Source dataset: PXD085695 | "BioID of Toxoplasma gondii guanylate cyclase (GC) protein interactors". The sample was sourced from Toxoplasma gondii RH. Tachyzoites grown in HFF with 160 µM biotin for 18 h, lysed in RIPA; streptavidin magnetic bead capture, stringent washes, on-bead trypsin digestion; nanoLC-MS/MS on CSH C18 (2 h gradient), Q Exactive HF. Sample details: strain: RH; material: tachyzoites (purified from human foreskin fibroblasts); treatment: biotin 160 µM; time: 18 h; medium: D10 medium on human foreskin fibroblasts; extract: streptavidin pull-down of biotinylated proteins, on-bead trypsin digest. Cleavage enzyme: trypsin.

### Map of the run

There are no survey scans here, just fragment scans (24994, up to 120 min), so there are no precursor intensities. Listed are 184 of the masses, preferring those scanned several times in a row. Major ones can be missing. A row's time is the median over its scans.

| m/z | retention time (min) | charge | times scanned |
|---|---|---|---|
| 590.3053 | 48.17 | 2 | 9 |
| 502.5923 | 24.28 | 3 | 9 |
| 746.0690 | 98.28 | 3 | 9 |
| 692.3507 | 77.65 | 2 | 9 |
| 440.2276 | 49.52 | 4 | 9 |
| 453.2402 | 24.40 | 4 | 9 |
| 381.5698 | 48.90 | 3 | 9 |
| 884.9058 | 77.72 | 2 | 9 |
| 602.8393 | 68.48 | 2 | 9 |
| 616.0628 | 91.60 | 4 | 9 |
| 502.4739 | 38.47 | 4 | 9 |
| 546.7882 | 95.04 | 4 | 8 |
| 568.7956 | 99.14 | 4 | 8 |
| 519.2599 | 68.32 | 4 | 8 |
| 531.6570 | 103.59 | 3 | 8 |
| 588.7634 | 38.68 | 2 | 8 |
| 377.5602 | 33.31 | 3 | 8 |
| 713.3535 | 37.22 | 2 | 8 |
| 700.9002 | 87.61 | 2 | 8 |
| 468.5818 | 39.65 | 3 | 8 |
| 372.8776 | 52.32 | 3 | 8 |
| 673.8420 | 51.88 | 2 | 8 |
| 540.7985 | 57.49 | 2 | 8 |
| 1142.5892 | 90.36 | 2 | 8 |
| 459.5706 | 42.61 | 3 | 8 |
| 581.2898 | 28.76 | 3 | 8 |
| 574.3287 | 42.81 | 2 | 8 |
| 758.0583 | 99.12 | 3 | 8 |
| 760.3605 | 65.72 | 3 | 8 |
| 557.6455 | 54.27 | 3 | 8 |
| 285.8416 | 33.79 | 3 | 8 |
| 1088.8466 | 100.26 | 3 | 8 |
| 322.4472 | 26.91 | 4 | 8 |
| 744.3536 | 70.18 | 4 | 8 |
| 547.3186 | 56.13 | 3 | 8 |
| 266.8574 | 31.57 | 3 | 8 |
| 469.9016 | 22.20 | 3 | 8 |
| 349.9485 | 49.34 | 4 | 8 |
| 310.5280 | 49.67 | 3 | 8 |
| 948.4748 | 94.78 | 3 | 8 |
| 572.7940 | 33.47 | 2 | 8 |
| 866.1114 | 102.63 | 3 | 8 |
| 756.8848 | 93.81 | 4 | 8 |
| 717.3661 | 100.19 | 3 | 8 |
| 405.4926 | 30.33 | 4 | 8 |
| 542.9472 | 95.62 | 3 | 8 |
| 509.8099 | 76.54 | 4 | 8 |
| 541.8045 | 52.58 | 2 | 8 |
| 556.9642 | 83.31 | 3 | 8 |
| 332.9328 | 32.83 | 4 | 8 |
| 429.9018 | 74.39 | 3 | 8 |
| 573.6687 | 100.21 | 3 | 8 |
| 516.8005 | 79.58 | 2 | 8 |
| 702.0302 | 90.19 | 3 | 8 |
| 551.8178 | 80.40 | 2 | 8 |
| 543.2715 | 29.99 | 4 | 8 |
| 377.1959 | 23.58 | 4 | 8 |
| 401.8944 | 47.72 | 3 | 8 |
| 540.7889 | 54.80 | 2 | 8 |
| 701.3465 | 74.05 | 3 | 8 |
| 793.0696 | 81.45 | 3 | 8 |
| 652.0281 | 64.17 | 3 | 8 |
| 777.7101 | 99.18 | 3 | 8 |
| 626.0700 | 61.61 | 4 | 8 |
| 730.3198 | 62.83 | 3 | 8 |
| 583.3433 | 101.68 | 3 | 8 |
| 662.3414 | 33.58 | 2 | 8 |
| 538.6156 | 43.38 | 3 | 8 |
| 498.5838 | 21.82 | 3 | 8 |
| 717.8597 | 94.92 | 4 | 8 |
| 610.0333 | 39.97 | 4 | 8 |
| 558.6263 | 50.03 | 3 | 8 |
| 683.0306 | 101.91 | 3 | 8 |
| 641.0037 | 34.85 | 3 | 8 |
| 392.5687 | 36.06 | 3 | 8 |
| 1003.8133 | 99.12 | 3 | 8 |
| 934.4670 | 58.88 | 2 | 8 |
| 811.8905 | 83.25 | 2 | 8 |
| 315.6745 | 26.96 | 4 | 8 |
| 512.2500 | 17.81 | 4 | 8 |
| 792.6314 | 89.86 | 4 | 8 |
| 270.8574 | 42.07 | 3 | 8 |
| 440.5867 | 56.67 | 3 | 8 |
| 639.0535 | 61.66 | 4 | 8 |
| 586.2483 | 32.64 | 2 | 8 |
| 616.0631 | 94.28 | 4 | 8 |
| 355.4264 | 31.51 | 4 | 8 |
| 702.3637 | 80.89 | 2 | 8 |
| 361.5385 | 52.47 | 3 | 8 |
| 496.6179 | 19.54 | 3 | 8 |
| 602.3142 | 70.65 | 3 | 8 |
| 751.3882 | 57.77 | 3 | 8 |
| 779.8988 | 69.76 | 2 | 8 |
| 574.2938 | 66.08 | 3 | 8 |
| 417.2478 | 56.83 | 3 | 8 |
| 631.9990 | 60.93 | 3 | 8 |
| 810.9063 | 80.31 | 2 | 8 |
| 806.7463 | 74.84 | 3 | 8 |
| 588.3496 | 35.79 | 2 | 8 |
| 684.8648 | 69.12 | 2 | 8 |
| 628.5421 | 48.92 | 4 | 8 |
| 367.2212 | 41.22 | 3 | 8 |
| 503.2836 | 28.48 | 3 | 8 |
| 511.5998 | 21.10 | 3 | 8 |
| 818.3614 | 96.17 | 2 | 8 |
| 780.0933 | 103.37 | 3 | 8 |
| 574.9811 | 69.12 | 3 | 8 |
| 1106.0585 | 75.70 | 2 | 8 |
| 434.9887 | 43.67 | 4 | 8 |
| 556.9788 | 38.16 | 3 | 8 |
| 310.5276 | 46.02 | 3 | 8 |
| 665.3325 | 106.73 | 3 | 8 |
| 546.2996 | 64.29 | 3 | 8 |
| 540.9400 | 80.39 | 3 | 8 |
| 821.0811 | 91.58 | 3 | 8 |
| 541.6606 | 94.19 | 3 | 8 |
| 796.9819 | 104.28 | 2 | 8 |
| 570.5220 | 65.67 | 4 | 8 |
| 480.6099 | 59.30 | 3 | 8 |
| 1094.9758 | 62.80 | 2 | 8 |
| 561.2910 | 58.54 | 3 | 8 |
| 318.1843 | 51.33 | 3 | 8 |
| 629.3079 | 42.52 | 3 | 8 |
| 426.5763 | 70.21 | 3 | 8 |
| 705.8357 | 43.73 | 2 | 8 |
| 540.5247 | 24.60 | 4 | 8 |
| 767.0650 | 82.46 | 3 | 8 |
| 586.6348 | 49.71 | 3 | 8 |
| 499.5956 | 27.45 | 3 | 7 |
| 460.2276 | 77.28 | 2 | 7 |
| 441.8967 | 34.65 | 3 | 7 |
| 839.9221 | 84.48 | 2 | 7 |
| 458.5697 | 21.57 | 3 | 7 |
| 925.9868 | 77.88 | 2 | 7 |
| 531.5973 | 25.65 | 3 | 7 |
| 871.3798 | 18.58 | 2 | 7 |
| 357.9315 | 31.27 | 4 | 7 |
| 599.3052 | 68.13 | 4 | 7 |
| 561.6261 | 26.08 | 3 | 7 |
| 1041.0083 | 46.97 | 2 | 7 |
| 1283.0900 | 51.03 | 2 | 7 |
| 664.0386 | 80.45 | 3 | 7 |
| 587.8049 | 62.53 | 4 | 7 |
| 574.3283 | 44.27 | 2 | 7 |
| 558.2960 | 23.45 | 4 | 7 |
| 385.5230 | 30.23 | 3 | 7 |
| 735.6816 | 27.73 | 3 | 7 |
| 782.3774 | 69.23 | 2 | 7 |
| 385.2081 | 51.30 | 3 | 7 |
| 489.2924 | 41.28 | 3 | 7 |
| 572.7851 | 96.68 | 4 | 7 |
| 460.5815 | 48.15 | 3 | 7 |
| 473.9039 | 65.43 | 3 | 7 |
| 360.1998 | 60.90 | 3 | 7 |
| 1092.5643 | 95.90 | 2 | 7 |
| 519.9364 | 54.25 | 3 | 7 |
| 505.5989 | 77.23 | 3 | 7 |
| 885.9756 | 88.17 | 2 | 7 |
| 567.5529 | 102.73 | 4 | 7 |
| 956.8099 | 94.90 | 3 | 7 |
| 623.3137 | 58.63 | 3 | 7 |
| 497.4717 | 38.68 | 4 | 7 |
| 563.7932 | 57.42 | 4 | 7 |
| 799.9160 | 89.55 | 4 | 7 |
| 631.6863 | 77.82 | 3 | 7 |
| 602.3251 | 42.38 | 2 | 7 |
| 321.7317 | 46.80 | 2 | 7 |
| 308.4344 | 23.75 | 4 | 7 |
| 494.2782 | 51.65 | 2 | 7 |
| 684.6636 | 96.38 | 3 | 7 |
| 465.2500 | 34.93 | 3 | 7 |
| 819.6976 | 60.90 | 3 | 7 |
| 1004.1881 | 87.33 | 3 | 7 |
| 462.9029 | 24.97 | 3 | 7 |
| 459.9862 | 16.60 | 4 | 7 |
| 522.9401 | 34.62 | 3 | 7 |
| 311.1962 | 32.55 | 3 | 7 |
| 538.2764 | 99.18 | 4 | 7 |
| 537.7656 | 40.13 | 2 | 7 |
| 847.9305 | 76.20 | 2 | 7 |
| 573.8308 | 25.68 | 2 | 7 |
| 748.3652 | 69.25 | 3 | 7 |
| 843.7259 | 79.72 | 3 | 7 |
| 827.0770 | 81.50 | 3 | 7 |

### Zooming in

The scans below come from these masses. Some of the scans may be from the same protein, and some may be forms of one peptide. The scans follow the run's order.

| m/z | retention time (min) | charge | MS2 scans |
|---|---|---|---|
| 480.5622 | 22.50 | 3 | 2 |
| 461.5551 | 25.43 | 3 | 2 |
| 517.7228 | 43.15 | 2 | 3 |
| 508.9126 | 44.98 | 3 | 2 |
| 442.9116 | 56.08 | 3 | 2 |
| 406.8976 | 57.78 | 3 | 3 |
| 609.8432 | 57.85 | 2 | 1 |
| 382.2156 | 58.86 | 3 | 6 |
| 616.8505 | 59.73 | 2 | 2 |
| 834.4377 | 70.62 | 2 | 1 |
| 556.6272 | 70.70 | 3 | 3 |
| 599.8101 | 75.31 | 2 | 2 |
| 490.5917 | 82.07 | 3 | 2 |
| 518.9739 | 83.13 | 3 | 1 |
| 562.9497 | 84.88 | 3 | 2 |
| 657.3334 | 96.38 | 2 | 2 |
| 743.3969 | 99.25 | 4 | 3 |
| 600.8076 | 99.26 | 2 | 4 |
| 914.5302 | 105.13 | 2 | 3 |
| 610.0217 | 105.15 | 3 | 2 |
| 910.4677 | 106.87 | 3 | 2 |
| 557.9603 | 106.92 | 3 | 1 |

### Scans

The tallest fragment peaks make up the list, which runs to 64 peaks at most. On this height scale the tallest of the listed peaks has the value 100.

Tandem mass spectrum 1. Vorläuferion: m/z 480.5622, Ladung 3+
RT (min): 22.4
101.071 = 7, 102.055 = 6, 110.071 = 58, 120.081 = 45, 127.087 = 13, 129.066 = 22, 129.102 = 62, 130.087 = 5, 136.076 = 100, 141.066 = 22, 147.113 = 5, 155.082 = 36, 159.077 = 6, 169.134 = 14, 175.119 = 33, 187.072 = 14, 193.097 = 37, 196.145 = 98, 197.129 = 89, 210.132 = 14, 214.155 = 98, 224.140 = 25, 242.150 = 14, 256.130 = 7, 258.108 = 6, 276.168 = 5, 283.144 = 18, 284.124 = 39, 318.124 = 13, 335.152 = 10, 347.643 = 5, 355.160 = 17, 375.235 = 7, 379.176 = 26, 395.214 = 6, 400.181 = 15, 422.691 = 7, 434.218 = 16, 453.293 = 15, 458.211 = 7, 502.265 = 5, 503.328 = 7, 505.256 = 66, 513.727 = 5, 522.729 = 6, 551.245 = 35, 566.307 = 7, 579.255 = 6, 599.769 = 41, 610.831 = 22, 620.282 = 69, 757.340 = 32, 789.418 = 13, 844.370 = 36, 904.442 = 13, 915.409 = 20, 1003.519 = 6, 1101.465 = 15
Proposed peptides:
* QLPGEASHDAVC(cam)R: 0.99
From: Rhoptry neck protein RON3 (TGRH88_043710, A0A7J6JZ28)
Peak labels:
101.071 → a1
102.055 → imm E
110.071 → imm H
127.087 → int(PG-CO)
141.066 → int(AS-H2O)
155.082 → int(PG)
159.077 → int(AS)
175.119 → y1
187.072 → int(GE)
214.155 → a2
224.140 → b2-H2O
242.150 → b2
258.108 → int(GEA)
284.124 → int(PGE)
318.124 → y2-NH3
335.152 → y2
355.160 → int(PGEA)
379.176 → y6²⁺
400.181 → y11³⁺
422.691 → y7²⁺
434.218 → y3
458.211 → y8²⁺
505.256 → y4
513.727 → y9-H2O²⁺
522.729 → y9²⁺
551.245 → y10²⁺
579.255 → int(PGEASH)
599.769 → y11²⁺
620.282 → y5
757.340 → y6
844.370 → y7
915.409 → y8
1101.465 → y10

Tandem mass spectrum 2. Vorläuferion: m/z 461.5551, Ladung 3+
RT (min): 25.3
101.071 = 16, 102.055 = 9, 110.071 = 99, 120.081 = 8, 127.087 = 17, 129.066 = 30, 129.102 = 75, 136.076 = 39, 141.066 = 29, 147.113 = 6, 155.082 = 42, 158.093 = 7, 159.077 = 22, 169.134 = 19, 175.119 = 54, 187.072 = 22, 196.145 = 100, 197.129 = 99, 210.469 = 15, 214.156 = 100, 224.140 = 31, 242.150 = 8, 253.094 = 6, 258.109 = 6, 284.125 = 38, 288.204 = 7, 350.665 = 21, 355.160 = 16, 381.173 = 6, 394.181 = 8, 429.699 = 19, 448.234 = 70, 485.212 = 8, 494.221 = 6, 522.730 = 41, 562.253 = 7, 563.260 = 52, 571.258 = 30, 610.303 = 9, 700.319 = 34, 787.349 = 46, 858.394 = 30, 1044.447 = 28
Relative to scan 1, this peptide measures about 57.02 Da lighter. The peaks in common include that scan's b2 and y1. Moved by the same mass, divided by the ion's charge: scan 1's y4 to 448.234, y5 to 563.260, y6 to 700.319, y6²⁺ to 350.665, y7 to 787.349.
Proposed peptides:
* QLPGEASHDAVCR: 0.99
From: Rhoptry neck protein RON3 (TGRH88_043710, A0A7J6JZ28)
Peak labels:
101.071 → a1
102.055 → imm E
110.071 → imm H
127.087 → int(PG-CO)
141.066 → int(AS-H2O)
155.082 → int(PG)
158.093 → y1-NH3
159.077 → int(AS)
175.119 → y1
187.072 → int(GE)
214.156 → a2
224.140 → b2-H2O
242.150 → b2
253.094 → int(HD)
258.109 → int(GEA)
284.125 → int(PGE)
350.665 → y6²⁺
355.160 → int(PGEA)
381.173 → y11³⁺
394.181 → y7²⁺
429.699 → y8²⁺
448.234 → y4
485.212 → y9-H2O²⁺
494.221 → y9²⁺
522.730 → y10²⁺
562.253 → y11-H2O²⁺
563.260 → y5
571.258 → y11²⁺
700.319 → y6
787.349 → y7
858.394 → y8
1044.447 → y10

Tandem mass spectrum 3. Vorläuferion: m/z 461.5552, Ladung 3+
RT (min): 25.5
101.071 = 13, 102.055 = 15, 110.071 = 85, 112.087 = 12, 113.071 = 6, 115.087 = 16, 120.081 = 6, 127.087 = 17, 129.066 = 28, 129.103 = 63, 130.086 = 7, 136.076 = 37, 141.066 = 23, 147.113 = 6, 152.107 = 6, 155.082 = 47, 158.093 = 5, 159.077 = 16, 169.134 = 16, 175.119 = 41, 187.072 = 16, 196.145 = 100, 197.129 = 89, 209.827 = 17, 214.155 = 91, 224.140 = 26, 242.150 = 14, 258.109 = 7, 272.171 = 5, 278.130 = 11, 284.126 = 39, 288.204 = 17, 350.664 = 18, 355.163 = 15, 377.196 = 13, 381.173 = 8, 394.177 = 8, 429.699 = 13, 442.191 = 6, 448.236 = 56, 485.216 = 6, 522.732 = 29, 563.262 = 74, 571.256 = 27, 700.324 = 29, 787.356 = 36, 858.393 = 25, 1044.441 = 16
Same precursor as scan 2 and at about the same time. Shared peaks include that scan's y7, y7²⁺, y8, y8²⁺, y10, y10²⁺, y11²⁺ and y11³⁺.
Proposed peptides:
* QLPGEASHDAVCR: 0.99
From: Rhoptry neck protein RON3 (TGRH88_043710, A0A7J6JZ28)
Peak labels:
101.071 → a1
102.055 → imm E
110.071 → imm H
112.087 → imm R-NH3
127.087 → int(PG-CO)
141.066 → int(AS-H2O)
155.082 → int(PG)
158.093 → y1-NH3
159.077 → int(AS)
175.119 → y1
187.072 → int(GE)
214.155 → a2
224.140 → b2-H2O
242.150 → b2
258.109 → int(GEA)
278.130 → y2
284.126 → int(PGE)
350.664 → y6²⁺
355.163 → int(PGEA)
377.196 → y3
381.173 → y11³⁺
394.177 → y7²⁺
429.699 → y8²⁺
442.191 → int(PGEAS)
448.236 → y4
485.216 → y9-H2O²⁺
522.732 → y10²⁺
563.262 → y5
571.256 → y11²⁺
700.324 → y6
787.356 → y7
858.393 → y8
1044.441 → y10

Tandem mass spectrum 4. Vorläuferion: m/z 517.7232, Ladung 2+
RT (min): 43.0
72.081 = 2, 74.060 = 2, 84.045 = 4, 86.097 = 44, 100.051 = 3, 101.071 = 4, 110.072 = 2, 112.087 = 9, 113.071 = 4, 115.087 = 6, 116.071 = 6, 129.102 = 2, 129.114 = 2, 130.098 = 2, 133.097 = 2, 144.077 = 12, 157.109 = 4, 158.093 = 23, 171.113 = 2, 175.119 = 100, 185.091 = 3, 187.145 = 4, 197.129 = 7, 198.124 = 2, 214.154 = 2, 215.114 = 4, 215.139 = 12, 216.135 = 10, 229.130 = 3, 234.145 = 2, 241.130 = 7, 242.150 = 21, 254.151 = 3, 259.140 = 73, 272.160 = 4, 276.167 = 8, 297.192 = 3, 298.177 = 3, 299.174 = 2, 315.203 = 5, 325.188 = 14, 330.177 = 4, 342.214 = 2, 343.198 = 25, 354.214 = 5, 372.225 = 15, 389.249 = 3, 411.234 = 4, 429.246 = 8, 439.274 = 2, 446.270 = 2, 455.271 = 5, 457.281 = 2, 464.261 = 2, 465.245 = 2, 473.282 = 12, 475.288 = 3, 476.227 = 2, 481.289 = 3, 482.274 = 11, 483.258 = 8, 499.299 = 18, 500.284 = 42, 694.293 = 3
Proposed peptides:
* DPQSMWDR: 0.90
From: Rhoptry neck protein RON3 (TGRH88_043710, A0A7J6JZ28)
Peak labels:
84.045 → imm Q-NH3
101.071 → imm Q
112.087 → imm R-NH3
129.114 → imm R
157.109 → y1-H2O
158.093 → y1-NH3
175.119 → y1
185.091 → a2
476.227 → y3
694.293 → y5

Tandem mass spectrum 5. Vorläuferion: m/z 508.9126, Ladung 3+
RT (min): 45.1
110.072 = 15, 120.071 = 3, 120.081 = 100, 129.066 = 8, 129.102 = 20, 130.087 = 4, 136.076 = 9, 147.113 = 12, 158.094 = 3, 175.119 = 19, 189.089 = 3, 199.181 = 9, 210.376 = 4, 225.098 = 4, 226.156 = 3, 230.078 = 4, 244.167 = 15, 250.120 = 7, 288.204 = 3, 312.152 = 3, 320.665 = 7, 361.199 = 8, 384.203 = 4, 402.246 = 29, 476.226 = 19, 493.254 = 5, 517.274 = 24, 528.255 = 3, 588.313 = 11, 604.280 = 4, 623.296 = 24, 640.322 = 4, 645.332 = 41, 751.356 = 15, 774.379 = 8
Proposed peptides:
* FGRFDQEGADNLR: 0.99
From: Rhoptry neck protein RON3 (TGRH88_043710, A0A7J6JZ28)
Peak labels:
120.081 → imm F
129.066 → int(GA)
158.094 → y1-NH3
175.119 → y1
230.078 → int(DN)
288.204 → y2
312.152 → b5²⁺
361.199 → b3
402.246 → y3
476.226 → int(GRFD)
517.274 → y4
588.313 → y5
623.296 → b5
645.332 → y6
751.356 → b6
774.379 → y7

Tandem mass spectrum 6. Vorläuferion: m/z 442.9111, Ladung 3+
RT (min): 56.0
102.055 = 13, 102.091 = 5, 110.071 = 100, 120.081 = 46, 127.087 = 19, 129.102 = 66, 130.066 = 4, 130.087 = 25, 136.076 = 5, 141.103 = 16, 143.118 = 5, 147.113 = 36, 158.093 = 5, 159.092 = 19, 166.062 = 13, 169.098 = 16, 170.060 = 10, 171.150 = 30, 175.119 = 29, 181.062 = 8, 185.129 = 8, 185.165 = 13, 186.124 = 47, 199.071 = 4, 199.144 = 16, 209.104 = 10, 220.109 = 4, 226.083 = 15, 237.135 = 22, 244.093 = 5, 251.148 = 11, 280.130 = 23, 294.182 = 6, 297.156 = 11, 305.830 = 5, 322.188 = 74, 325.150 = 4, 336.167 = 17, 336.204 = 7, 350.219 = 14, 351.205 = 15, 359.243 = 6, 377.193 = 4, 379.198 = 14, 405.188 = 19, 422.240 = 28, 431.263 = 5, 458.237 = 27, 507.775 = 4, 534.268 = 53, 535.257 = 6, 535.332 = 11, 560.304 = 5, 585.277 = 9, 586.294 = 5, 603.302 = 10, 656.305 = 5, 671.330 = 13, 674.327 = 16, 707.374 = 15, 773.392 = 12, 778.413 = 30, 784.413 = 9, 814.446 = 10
Proposed peptides:
* NVVVHAFENGLK: 0.99
From: Rhoptry neck protein RON3 (TGRH88_043710, A0A7J6JZ28)
Peak labels:
102.055 → imm E
110.071 → imm H
120.081 → imm F
129.102 → y1-H2O
130.087 → y1-NH3
147.113 → y1
186.124 → a2
336.204 → int(VVH)
431.263 → y4
458.237 → y8²⁺
507.775 → y9²⁺
534.268 → b10²⁺
560.304 → y5
707.374 → y6
778.413 → y7

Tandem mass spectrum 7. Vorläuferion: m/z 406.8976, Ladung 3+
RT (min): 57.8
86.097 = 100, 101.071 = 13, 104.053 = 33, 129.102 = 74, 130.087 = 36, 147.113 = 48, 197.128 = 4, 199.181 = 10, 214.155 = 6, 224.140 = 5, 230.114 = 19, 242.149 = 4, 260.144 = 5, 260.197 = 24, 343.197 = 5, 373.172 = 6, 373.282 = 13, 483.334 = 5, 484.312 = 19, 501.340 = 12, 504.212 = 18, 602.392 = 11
Proposed peptides:
* MKEDLTQLIK: 0.99
From: Rhoptry neck protein RON3 (TGRH88_043710, A0A7J6JZ28)
Peak labels:
86.097 → imm L/I
101.071 → imm Q
104.053 → imm M
129.102 → y1-H2O
130.087 → y1-NH3
147.113 → y1
214.155 → int(QL-CO)
230.114 → int(TQ)
242.149 → int(QL)
260.144 → b2
260.197 → y2
343.197 → int(LTQ)
373.172 → int(KED)
373.282 → y3
484.312 → y4-NH3
501.340 → y4
504.212 → b4
602.392 → y5

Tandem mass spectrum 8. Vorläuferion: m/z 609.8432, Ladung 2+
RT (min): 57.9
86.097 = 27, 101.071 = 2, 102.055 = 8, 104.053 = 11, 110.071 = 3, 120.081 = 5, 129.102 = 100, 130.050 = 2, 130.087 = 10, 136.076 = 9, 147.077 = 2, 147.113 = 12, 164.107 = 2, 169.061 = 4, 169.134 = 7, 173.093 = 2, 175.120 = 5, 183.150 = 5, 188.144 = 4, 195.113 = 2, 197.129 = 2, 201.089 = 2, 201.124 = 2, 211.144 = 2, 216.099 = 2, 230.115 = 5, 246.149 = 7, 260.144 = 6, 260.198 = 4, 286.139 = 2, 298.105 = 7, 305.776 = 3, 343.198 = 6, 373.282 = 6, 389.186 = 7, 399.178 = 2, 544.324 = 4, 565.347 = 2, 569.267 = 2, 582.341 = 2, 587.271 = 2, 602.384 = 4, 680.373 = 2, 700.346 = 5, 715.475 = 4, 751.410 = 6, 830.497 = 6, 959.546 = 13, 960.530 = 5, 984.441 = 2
Same neutral mass as scan 7, at another charge and at about the same time. Shared peaks include scan 7's b2, y1, y2, y3 and y5.
Proposed peptides:
* MKEDLTQLIK: 0.99
From: Rhoptry neck protein RON3 (TGRH88_043710, A0A7J6JZ28)
Peak labels:
86.097 → imm L/I
101.071 → imm Q
102.055 → imm E
104.053 → imm M
129.102 → y1-H2O
130.087 → y1-NH3
147.113 → y1
260.144 → b2
260.198 → y2
343.198 → int(LTQ)
373.282 → y3
389.186 → b3
544.324 → y9²⁺
602.384 → y5
700.346 → b6-H2O
715.475 → y6
830.497 → y7
959.546 → y8

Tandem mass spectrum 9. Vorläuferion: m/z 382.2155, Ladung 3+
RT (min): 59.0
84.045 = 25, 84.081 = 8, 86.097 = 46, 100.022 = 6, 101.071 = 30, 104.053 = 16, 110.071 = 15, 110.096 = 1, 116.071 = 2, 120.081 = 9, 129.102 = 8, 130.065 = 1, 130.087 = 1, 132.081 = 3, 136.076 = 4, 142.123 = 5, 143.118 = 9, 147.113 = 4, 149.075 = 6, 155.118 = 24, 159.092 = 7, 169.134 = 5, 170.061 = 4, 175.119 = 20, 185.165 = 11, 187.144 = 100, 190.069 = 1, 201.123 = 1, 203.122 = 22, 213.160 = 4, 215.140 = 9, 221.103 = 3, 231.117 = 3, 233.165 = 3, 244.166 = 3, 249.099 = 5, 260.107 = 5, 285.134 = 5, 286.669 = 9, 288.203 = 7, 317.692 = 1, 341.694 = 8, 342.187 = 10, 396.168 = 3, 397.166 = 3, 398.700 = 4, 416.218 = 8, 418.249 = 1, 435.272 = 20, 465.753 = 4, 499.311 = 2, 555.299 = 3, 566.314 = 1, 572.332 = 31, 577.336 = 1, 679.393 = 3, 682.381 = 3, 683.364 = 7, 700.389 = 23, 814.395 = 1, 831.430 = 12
Proposed peptides:
* TLVMQHFLR: 0.99
From: Rhoptry neck protein RON3 (TGRH88_043710, A0A7J6JZ28)
Peak labels:
84.045 → imm Q-NH3
86.097 → imm L/I
101.071 → imm Q
104.053 → imm M
110.071 → imm H
120.081 → imm F
175.119 → y1
185.165 → int(LV-CO)
187.144 → a2
203.122 → int(VM-CO)
213.160 → int(LV)
215.140 → b2
231.117 → int(VM)
260.107 → int(MQ)
285.134 → int(HF)
286.669 → y4²⁺
288.203 → y2
342.187 → y5-NH3²⁺
397.166 → int(MQH)
416.218 → y6²⁺
418.249 → y3-NH3
435.272 → y3
465.753 → y7²⁺
555.299 → b5-H2O
572.332 → y4
683.364 → y5-NH3
700.389 → y5
831.430 → y6

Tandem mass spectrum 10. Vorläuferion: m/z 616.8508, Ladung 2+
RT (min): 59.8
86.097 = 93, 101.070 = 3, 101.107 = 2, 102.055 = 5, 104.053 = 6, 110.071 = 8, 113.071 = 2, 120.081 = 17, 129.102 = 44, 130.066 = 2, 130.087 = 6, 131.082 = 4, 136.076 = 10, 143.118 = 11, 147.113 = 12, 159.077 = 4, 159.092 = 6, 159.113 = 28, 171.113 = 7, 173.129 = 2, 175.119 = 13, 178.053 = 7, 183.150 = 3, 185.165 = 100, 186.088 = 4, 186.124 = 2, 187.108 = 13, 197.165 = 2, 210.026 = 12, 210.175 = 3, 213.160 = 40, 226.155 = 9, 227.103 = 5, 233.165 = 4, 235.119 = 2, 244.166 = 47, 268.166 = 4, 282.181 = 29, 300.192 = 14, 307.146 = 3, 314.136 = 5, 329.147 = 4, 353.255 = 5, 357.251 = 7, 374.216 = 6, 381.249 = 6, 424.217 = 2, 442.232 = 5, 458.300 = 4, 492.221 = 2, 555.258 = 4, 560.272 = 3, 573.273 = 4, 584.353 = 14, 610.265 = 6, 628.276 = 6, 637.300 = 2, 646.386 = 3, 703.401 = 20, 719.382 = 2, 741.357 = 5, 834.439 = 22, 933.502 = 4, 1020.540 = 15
Proposed peptides:
* LVSVMGSTTLPK: 0.99
From: Rhoptry neck protein RON3 (TGRH88_043710, A0A7J6JZ28)
Peak labels:
86.097 → imm L/I
101.107 → imm K
104.053 → imm M
129.102 → y1-H2O
130.087 → y1-NH3
147.113 → y1
159.113 → int(VS-CO)
185.165 → a2
187.108 → int(VS)
213.160 → b2
226.155 → y2-H2O
244.166 → y2
282.181 → b3-H2O
300.192 → b3
357.251 → y3
381.249 → b4-H2O
458.300 → y4
703.401 → y7
834.439 → y8
933.502 → y9
1020.540 → y10

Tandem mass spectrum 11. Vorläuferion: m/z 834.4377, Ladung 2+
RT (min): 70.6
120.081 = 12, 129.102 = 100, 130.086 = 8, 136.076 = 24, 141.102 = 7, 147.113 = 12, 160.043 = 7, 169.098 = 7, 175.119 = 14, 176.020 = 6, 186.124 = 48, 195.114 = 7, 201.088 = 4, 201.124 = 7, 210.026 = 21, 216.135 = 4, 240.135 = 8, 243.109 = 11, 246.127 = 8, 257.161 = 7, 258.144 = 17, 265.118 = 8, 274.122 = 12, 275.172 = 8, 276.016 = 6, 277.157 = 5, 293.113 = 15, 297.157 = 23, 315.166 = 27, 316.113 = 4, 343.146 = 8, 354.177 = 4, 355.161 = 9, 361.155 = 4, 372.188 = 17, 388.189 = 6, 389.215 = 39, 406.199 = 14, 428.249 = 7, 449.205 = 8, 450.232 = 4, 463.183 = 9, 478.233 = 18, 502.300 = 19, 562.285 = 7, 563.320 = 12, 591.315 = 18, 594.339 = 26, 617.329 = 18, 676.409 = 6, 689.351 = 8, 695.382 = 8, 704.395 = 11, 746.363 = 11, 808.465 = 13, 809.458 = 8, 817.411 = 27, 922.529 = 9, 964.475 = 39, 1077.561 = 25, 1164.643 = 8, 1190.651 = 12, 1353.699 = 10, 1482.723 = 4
Proposed peptides:
* GKEYLLFAEDINQK: 0.99
From: Rhoptry neck protein RON3 (TGRH88_043710, A0A7J6JZ28)
Peak labels:
120.081 → imm F
129.102 → y1-H2O
130.086 → y1-NH3
136.076 → imm Y
147.113 → y1
169.098 → b2-NH3
186.124 → b2
201.088 → int(AE)
243.109 → int(NQ)
257.161 → y2-H2O
258.144 → y2-NH3
265.118 → int(EY-CO)
275.172 → y2
277.157 → int(YL)
293.113 → int(EY)
297.157 → b3-H2O
315.166 → b3
316.113 → int(AED)
372.188 → y3-NH3
388.189 → int(EYL-H2O)
389.215 → y3
406.199 → int(EYL)
450.232 → a4
463.183 → int(FAED)
478.233 → b4
502.300 → y4
563.320 → a5
591.315 → b5
617.329 → y5
676.409 → a6
704.395 → b6
746.363 → y6
817.411 → y7
964.475 → y8
1077.561 → y9
1190.651 → y10
1353.699 → y11

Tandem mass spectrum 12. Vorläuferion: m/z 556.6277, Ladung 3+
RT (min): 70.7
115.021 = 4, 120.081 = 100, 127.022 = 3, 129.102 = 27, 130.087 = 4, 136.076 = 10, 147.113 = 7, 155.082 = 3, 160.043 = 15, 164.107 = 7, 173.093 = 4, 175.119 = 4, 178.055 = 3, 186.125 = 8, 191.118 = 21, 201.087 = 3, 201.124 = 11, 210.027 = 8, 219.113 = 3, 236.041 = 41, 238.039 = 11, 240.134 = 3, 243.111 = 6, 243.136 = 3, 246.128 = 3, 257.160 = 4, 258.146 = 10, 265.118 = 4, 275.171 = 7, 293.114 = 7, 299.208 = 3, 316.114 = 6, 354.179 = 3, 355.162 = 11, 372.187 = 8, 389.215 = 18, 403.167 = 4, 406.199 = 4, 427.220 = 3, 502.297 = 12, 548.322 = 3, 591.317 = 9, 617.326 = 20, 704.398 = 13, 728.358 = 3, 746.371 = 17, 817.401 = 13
Same neutral mass as scan 11, in a different charge state and at about the same time. Recurring here: that scan's b6, y1, y2, y3, y4, y5, y6 and y7.
Proposed peptides:
* GKEYLLFAEDINQK: 0.99
From: Rhoptry neck protein RON3 (TGRH88_043710, A0A7J6JZ28)
Peak labels:
120.081 → imm F
129.102 → y1-H2O
130.087 → y1-NH3
136.076 → imm Y
147.113 → y1
173.093 → int(AE-CO)
186.125 → b2
191.118 → int(FA-CO)
201.087 → int(AE)
219.113 → int(FA)
243.111 → int(NQ)
243.136 → y4-NH3²⁺
257.160 → y2-H2O
258.146 → y2-NH3
265.118 → int(EY-CO)
275.171 → y2
293.114 → int(EY)
316.114 → int(AED)
372.187 → y3-NH3
389.215 → y3
406.199 → int(EYL)
502.297 → y4
591.317 → b5
617.326 → y5
704.398 → b6
728.358 → y6-H2O
746.371 → y6
817.401 → y7

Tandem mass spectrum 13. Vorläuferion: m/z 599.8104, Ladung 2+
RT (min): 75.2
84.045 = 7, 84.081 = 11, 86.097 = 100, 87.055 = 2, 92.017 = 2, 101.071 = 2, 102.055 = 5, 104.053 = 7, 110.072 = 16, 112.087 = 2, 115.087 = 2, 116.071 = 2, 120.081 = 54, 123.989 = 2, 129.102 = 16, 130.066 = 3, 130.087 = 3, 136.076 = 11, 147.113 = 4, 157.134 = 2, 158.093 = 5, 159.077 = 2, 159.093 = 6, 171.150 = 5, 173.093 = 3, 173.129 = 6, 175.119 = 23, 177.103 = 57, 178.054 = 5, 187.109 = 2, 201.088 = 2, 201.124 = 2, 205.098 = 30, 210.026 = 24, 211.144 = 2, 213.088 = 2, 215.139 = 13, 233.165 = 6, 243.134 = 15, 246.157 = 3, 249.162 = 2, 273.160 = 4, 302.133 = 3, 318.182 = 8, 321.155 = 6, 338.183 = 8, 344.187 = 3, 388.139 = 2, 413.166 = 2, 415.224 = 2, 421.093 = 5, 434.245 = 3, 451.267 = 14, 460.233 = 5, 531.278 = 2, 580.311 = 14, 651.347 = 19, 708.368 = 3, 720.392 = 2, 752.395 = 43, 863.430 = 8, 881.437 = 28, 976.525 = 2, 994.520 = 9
Proposed peptides:
* GFLETAELYR: 0.99
From: Rhoptry neck protein RON3 (TGRH88_043710, A0A7J6JZ28)
Peak labels:
84.045 → imm E-H2O
86.097 → imm L/I
102.055 → imm E
112.087 → imm R-NH3
120.081 → imm F
136.076 → imm Y
158.093 → y1-NH3
173.093 → int(TA)
175.119 → y1
177.103 → a2
201.088 → int(AE)
205.098 → b2
215.139 → int(LE-CO)
243.134 → int(LE)
302.133 → int(ETA)
318.182 → b3
321.155 → y2-NH3
338.183 → y2
434.245 → y3-NH3
451.267 → y3
580.311 → y4
651.347 → y5
752.395 → y6
863.430 → y7-H2O
881.437 → y7
994.520 → y8

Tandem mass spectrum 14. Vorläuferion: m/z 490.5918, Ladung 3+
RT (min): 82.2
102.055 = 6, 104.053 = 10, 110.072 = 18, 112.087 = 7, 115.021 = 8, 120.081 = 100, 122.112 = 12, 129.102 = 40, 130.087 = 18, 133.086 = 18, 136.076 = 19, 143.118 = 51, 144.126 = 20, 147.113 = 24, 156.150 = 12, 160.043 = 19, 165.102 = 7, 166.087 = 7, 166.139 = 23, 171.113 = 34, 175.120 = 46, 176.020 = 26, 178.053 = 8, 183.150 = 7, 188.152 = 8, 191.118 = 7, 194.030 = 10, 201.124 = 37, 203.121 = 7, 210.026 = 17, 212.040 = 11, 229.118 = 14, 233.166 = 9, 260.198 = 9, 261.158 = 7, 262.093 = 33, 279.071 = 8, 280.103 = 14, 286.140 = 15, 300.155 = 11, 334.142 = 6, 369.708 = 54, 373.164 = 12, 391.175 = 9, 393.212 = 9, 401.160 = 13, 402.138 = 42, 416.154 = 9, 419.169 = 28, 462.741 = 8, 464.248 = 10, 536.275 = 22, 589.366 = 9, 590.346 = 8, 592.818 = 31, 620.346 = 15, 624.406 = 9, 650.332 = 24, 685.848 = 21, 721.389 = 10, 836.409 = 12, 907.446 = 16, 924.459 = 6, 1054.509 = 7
Proposed peptides:
* VADLFADMYLRR: 0.99
From: Rhoptry neck protein RON3 (TGRH88_043710, A0A7J6JZ28)
Peak labels:
104.053 → imm M
112.087 → imm R-NH3
120.081 → imm F
136.076 → imm Y
143.118 → a2
171.113 → b2
175.120 → y1
201.124 → int(DL-CO)
229.118 → int(DL)
233.166 → int(LF-CO)
261.158 → int(LF)
286.140 → b3
300.155 → int(ADL)
334.142 → int(FAD)
369.708 → y5²⁺
462.741 → y7²⁺
536.275 → y8²⁺
590.346 → y4-NH3
592.818 → y9²⁺
650.332 → y10²⁺
685.848 → y11²⁺
721.389 → y5-NH3
836.409 → y6-NH3
907.446 → y7-NH3
1054.509 → y8-NH3

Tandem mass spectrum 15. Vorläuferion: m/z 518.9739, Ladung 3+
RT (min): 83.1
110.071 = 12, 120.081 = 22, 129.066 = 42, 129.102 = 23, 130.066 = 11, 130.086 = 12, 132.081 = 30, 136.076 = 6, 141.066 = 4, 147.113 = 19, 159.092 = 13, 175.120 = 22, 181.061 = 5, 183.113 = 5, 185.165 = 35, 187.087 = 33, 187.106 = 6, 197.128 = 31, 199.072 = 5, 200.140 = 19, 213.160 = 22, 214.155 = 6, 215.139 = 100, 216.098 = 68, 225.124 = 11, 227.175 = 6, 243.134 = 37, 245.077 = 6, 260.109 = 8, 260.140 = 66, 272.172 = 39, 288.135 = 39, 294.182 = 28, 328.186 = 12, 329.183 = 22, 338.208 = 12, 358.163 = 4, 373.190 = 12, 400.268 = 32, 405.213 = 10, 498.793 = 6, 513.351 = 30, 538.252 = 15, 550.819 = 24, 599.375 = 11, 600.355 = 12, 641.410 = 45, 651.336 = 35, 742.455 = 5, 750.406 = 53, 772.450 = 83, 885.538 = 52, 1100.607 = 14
Proposed peptides:
* ELLVSQIMQIKPR: 0.99
From: Rhoptry neck protein RON3 (TGRH88_043710, A0A7J6JZ28)
Peak labels:
175.120 → y1
185.165 → int(LV-CO)
213.160 → int(LV)
215.139 → a2
216.098 → int(SQ)
225.124 → b2-H2O
227.175 → int(LL)
243.134 → b2
260.109 → int(MQ)
272.172 → y2
329.183 → int(SQI)
338.208 → b3-H2O
373.190 → int(QIM)
400.268 → y3
498.793 → y8-NH3²⁺
513.351 → y4
550.819 → y9²⁺
600.355 → y10²⁺
641.410 → y5
772.450 → y6
885.538 → y7

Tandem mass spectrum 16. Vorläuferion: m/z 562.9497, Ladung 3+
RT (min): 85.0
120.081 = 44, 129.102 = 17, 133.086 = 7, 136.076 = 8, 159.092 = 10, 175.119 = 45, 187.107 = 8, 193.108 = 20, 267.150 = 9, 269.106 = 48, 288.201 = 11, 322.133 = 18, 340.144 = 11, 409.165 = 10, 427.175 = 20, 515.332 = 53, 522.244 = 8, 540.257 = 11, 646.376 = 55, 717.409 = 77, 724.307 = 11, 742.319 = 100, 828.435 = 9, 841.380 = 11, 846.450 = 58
Proposed peptides:
* HMASLSDVEAMNLLR: 0.99
From: Rhoptry neck protein RON3 (TGRH88_043710, A0A7J6JZ28)
Peak labels:
175.119 → y1
269.106 → b2
288.201 → y2
322.133 → b3-H2O
340.144 → b3
409.165 → b4-H2O
427.175 → b4
515.332 → y4
522.244 → b5-H2O
540.257 → b5
646.376 → y5
717.409 → y6
724.307 → b7-H2O
742.319 → b7
828.435 → y7-H2O
841.380 → b8
846.450 → y7

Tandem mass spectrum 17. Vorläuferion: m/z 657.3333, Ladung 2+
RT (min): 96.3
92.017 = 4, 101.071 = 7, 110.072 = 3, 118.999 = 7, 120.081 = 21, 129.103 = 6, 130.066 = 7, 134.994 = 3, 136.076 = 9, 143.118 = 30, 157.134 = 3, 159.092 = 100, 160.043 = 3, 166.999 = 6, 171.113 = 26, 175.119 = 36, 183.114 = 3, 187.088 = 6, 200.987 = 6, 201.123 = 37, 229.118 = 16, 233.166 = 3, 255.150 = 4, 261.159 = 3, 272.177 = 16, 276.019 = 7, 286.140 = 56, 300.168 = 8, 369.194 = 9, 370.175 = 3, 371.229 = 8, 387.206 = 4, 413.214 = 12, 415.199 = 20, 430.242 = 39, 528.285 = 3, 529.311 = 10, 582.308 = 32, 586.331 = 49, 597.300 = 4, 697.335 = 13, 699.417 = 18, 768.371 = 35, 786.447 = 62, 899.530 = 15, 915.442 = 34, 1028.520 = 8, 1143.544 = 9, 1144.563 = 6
Compared with scan 14, this peptide measures about 156.10 Da lighter. Shared peaks include that scan's b2, b3 and y1.
Proposed peptides:
* VADLFADMYLR: 0.99
From: Rhoptry neck protein RON3 (TGRH88_043710, A0A7J6JZ28)
Peak labels:
120.081 → imm F
136.076 → imm Y
143.118 → a2
171.113 → b2
175.119 → y1
286.140 → b3
528.285 → b5-H2O
582.308 → y4
697.335 → y5
768.371 → y6
915.442 → y7
1028.520 → y8
1143.544 → y9

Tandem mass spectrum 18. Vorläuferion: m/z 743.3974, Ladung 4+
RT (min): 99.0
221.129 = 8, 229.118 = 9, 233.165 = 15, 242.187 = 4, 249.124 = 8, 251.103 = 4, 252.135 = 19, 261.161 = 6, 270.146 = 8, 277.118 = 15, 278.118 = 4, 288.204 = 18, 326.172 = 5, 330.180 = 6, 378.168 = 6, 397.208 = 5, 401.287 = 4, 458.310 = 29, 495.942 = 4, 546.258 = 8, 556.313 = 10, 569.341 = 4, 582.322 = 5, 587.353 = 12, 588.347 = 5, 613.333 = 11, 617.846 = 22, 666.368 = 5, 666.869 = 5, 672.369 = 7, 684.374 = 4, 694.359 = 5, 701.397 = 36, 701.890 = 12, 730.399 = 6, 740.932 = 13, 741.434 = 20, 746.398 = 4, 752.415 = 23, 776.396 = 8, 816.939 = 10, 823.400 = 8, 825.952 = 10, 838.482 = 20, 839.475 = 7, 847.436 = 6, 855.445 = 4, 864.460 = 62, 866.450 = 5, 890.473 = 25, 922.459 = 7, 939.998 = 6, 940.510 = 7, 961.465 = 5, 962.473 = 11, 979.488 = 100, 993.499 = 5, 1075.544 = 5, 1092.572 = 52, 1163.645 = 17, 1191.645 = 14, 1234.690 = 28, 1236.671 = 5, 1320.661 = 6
Proposed peptides:
* IKEVRPDPLDAPATFEVLDYNEGILR: 0.99
From: Rhoptry neck protein RON3 (TGRH88_043710, A0A7J6JZ28)
Peak labels:
221.129 → int(TF-CO)
229.118 → int(EV)
242.187 → b2
249.124 → int(TF)
252.135 → int(PAT-H2O)
270.146 → int(PAT)
277.118 → int(FE)
288.204 → y2
326.172 → int(DPL)
378.168 → int(TFE)
397.208 → int(PLDA)
401.287 → y3
458.310 → y4
546.258 → int(PATFE)
569.341 → y5-H2O
582.322 → b10²⁺
587.353 → y5
617.846 → b11²⁺
666.368 → b12²⁺
666.869 → b12²⁺ iso1
684.374 → y6-NH3
701.397 → y6
701.890 → b13²⁺
752.415 → b14²⁺
776.396 → y13-NH3²⁺
816.939 → b15-H2O²⁺
825.952 → b15²⁺
838.482 → b7
847.436 → y7-NH3
864.460 → y7
890.473 → b16²⁺
939.998 → b17²⁺
979.488 → y8
1075.544 → y9-NH3
1092.572 → y9
1163.645 → b10
1191.645 → y10
1234.690 → b11

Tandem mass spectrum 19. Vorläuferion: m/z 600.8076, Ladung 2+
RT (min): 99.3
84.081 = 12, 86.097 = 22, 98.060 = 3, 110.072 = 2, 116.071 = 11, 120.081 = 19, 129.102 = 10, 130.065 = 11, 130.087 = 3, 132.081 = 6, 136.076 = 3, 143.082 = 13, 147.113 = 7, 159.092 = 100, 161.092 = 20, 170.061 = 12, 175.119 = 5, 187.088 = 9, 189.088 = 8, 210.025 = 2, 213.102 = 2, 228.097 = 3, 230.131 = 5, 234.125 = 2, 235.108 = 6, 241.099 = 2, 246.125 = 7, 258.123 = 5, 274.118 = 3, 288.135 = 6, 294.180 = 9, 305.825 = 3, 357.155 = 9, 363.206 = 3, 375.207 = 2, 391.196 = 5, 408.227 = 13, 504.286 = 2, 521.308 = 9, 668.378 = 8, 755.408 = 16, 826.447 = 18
Proposed peptides:
* TSWASFLNFK: 0.99
From: Rhoptry neck protein RON3 (TGRH88_043710, A0A7J6JZ28)
Peak labels:
84.081 → imm K-NH3
86.097 → imm L/I
120.081 → imm F
129.102 → y1-H2O
130.087 → y1-NH3
147.113 → y1
159.092 → imm W
161.092 → a2
189.088 → b2
230.131 → int(WA-CO)
235.108 → int(SF)
246.125 → int(SW-CO)
258.123 → int(WA)
274.118 → int(SW)
294.180 → y2
357.155 → b3-H2O
391.196 → y3-NH3
408.227 → y3
504.286 → y4-NH3
521.308 → y4
668.378 → y5
755.408 → y6
826.447 → y7

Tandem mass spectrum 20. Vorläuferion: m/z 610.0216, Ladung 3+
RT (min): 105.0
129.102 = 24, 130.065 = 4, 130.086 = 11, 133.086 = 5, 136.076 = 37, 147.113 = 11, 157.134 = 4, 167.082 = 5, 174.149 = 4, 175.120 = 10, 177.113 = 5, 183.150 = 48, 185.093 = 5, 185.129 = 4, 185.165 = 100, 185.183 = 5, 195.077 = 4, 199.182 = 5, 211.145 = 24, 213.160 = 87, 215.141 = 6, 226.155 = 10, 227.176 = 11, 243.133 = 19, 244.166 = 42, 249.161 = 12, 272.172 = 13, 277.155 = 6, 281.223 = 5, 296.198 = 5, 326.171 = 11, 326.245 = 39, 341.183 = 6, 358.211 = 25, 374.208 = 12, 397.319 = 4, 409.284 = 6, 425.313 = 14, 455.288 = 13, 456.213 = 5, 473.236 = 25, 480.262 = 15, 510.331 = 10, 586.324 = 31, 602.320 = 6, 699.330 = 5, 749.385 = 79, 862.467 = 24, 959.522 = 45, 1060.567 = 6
Proposed peptides:
* VLLVLETTPLYLDNPK: 0.99
From: Rhoptry neck protein RON3 (TGRH88_043710, A0A7J6JZ28)
Peak labels:
129.102 → y1-H2O
130.086 → y1-NH3
136.076 → imm Y
147.113 → y1
183.150 → int(PL-CO)
185.165 → a2
199.182 → int(LL-CO)
211.145 → int(PL)
213.160 → b2
215.141 → int(LE-CO)
226.155 → y2-H2O
227.176 → int(LL)
243.133 → int(LE)
244.166 → y2
249.161 → int(LY-CO)
277.155 → int(LY)
326.245 → b3
341.183 → y3-NH3
358.211 → y3
374.208 → int(PLY)
397.319 → a4
425.313 → b4
455.288 → int(LVLE)
456.213 → y4-NH3
473.236 → y4
480.262 → y8²⁺
586.324 → y5
602.320 → int(PLYLD)
749.385 → y6
862.467 → y7
959.522 → y8
1060.567 → y9

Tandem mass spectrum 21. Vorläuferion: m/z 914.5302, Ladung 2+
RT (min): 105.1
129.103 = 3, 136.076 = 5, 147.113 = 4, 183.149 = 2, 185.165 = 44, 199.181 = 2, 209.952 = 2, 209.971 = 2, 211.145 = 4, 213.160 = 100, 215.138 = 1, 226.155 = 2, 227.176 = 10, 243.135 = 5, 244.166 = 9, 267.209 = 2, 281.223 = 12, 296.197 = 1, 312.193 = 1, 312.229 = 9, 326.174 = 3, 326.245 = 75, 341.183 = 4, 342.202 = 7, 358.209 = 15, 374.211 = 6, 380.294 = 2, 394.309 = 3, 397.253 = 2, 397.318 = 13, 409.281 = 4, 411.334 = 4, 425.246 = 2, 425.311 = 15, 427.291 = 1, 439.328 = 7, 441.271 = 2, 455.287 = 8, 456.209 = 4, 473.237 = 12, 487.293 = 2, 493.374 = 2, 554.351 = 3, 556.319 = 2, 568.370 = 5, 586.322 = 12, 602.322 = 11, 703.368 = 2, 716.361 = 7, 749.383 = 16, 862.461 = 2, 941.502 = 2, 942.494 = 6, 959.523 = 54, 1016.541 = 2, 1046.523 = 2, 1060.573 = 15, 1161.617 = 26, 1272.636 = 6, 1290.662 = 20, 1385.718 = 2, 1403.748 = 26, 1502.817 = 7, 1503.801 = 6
Same neutral mass as scan 20, in a different charge state and at about the same time. Shared peaks include scan 20's y2, y3, y4, y5, y6, y7, y8 and y9.
Proposed peptides:
* VLLVLETTPLYLDNPK: 0.99
From: Rhoptry neck protein RON3 (TGRH88_043710, A0A7J6JZ28)
Peak labels:
129.103 → y1-H2O
136.076 → imm Y
147.113 → y1
183.149 → int(PL-CO)
185.165 → a2
199.181 → int(LL-CO)
211.145 → int(PL)
213.160 → b2
215.138 → int(LE-CO)
226.155 → y2-H2O
227.176 → int(LL)
243.135 → int(LE)
244.166 → y2
312.193 → int(TPL)
326.245 → b3
341.183 → y3-NH3
342.202 → int(VLE)
358.209 → y3
374.211 → int(PLY)
397.318 → a4
425.311 → b4
439.328 → int(LLVL)
455.287 → int(LVLE)
456.209 → y4-NH3
473.237 → y4
487.293 → int(PLYL)
586.322 → y5
602.322 → int(PLYLD)
716.361 → int(PLYLDN)
749.383 → y6
862.461 → y7
941.502 → y8-H2O
942.494 → y8-NH3
959.523 → y8
1060.573 → y9
1161.617 → y10
1290.662 → y11
1403.748 → y12
1502.817 → y13

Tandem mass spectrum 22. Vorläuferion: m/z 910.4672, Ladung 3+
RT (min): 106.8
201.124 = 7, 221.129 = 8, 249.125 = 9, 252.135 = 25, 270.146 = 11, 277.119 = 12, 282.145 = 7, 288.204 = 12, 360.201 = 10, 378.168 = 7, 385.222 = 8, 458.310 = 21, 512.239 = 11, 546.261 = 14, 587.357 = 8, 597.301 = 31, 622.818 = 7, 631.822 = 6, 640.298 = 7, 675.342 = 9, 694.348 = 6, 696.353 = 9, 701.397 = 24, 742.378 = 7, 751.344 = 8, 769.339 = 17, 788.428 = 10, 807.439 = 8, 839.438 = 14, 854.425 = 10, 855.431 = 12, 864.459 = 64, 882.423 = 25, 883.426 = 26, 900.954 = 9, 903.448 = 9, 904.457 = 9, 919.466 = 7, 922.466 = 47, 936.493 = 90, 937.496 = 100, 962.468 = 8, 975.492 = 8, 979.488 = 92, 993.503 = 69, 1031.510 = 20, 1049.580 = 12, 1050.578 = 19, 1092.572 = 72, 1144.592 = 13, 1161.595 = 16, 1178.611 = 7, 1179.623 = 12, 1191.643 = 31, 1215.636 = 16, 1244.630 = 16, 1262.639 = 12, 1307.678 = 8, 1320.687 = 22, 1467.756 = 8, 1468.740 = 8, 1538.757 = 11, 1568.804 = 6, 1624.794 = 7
Against scan 18, this peptide measures about 241.18 Da lighter. The peaks in common include scan 18's y2, y4, y5, y6, y7, y8, y9 and y10. Shifted by that mass, divided by the ion's charge: that scan's b7 to 597.301 (b5 here), b10 to 922.466 (b8 here), b11 to 993.503 (b9 here), b14²⁺ to 631.822 (b12²⁺ here).
Proposed peptides:
* EVRPDPLDAPATFEVLDYNEGILR: 0.99
From: Rhoptry neck protein RON3 (TGRH88_043710, A0A7J6JZ28)
Peak labels:
201.124 → a2
221.129 → int(TF-CO)
249.125 → int(TF)
252.135 → int(PAT-H2O)
270.146 → int(PAT)
277.119 → int(FE)
288.204 → y2
378.168 → int(TFE)
385.222 → b3
458.310 → y4
546.261 → int(PATFE)
587.357 → y5
597.301 → b5
622.818 → b12-H2O²⁺
631.822 → b12²⁺
694.348 → b6
696.353 → b13-H2O²⁺
701.397 → y6
807.439 → b7
864.459 → y7
922.466 → b8
962.468 → y8-NH3
975.492 → b9-H2O
979.488 → y8
993.503 → b9
1092.572 → y9
1161.595 → b11
1191.643 → y10
1244.630 → b12-H2O
1262.639 → b12
1320.687 → y11
1467.756 → y12
1538.757 → b14
1568.804 → y13

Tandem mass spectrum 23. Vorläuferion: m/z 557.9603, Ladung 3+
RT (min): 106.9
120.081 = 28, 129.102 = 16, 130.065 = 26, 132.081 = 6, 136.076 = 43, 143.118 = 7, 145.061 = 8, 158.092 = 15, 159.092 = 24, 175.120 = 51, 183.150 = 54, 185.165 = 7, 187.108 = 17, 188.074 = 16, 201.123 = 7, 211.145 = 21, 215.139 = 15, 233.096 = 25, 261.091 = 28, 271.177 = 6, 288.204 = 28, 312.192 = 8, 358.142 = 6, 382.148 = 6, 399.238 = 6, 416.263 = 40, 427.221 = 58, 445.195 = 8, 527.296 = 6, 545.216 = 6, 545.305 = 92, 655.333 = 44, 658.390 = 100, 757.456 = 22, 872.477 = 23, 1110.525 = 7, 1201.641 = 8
Proposed peptides:
* MEPITDLDVLEQLR: 0.99
From: Rhoptry neck protein RON3 (TGRH88_043710, A0A7J6JZ28)
Peak labels:
158.092 → y1-NH3
175.120 → y1
183.150 → int(PI-CO)
211.145 → int(PI)
215.139 → int(IT)
233.096 → a2
261.091 → b2
271.177 → y2-NH3
288.204 → y2
312.192 → int(PIT)
358.142 → b3
399.238 → y3-NH3
416.263 → y3
427.221 → int(PITD)
445.195 → int(TDLD)
527.296 → y4-H2O
545.305 → y4
655.333 → int(PITDLD)
658.390 → y5
757.456 → y6
872.477 → y7
1201.641 → y10

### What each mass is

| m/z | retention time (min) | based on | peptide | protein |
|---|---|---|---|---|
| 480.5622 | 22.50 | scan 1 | QLPGEASHDAVC(cam)R | Rhoptry neck protein RON3 (A0A7J6JZ28) |
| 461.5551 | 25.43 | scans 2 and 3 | QLPGEASHDAVCR | Rhoptry neck protein RON3 (A0A7J6JZ28) |
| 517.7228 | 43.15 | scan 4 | DPQSMWDR | Rhoptry neck protein RON3 (A0A7J6JZ28) |
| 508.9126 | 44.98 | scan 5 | FGRFDQEGADNLR | Rhoptry neck protein RON3 (A0A7J6JZ28) |
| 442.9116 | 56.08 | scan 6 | NVVVHAFENGLK | Rhoptry neck protein RON3 (A0A7J6JZ28) |
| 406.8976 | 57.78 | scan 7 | MKEDLTQLIK | Rhoptry neck protein RON3 (A0A7J6JZ28) |
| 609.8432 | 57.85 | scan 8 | MKEDLTQLIK | Rhoptry neck protein RON3 (A0A7J6JZ28) |
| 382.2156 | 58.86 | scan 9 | TLVMQHFLR | Rhoptry neck protein RON3 (A0A7J6JZ28) |
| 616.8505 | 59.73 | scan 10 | LVSVMGSTTLPK | Rhoptry neck protein RON3 (A0A7J6JZ28) |
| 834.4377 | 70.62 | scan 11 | GKEYLLFAEDINQK | Rhoptry neck protein RON3 (A0A7J6JZ28) |
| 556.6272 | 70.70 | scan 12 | GKEYLLFAEDINQK | Rhoptry neck protein RON3 (A0A7J6JZ28) |
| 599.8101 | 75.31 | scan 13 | GFLETAELYR | Rhoptry neck protein RON3 (A0A7J6JZ28) |
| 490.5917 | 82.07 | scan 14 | VADLFADMYLRR | Rhoptry neck protein RON3 (A0A7J6JZ28) |
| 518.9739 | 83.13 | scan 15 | ELLVSQIMQIKPR | Rhoptry neck protein RON3 (A0A7J6JZ28) |
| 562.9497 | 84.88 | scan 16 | HMASLSDVEAMNLLR | Rhoptry neck protein RON3 (A0A7J6JZ28) |
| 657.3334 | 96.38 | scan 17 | VADLFADMYLR | Rhoptry neck protein RON3 (A0A7J6JZ28) |
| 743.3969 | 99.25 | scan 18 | IKEVRPDPLDAPATFEVLDYNEGILR | Rhoptry neck protein RON3 (A0A7J6JZ28) |
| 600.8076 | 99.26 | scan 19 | TSWASFLNFK | Rhoptry neck protein RON3 (A0A7J6JZ28) |
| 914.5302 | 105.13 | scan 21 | VLLVLETTPLYLDNPK | Rhoptry neck protein RON3 (A0A7J6JZ28) |
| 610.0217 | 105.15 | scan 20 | VLLVLETTPLYLDNPK | Rhoptry neck protein RON3 (A0A7J6JZ28) |
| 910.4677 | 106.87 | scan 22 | EVRPDPLDAPATFEVLDYNEGILR | Rhoptry neck protein RON3 (A0A7J6JZ28) |
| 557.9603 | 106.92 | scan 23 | MEPITDLDVLEQLR | Rhoptry neck protein RON3 (A0A7J6JZ28) |

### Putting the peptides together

- Scans 1, 2, 3, 4, 5, 6, 7, 8, 9, 10, 11, 12, 13, 14, 15, 16, 17, 18, 19, 20, 21, 22 and 23: 18 peptides of Rhoptry neck protein RON3 (TGRH88_043710, A0A7J6JZ28). These scans cover residues 154-165, 184-193, 230-241, 746-759, 779-791, 806-839, 873-885, 1004-1012, 1101-1120, 1137-1150, 1202-1213, 1260-1275, 1383-1397 and 1448-1460 of its 1958 residues.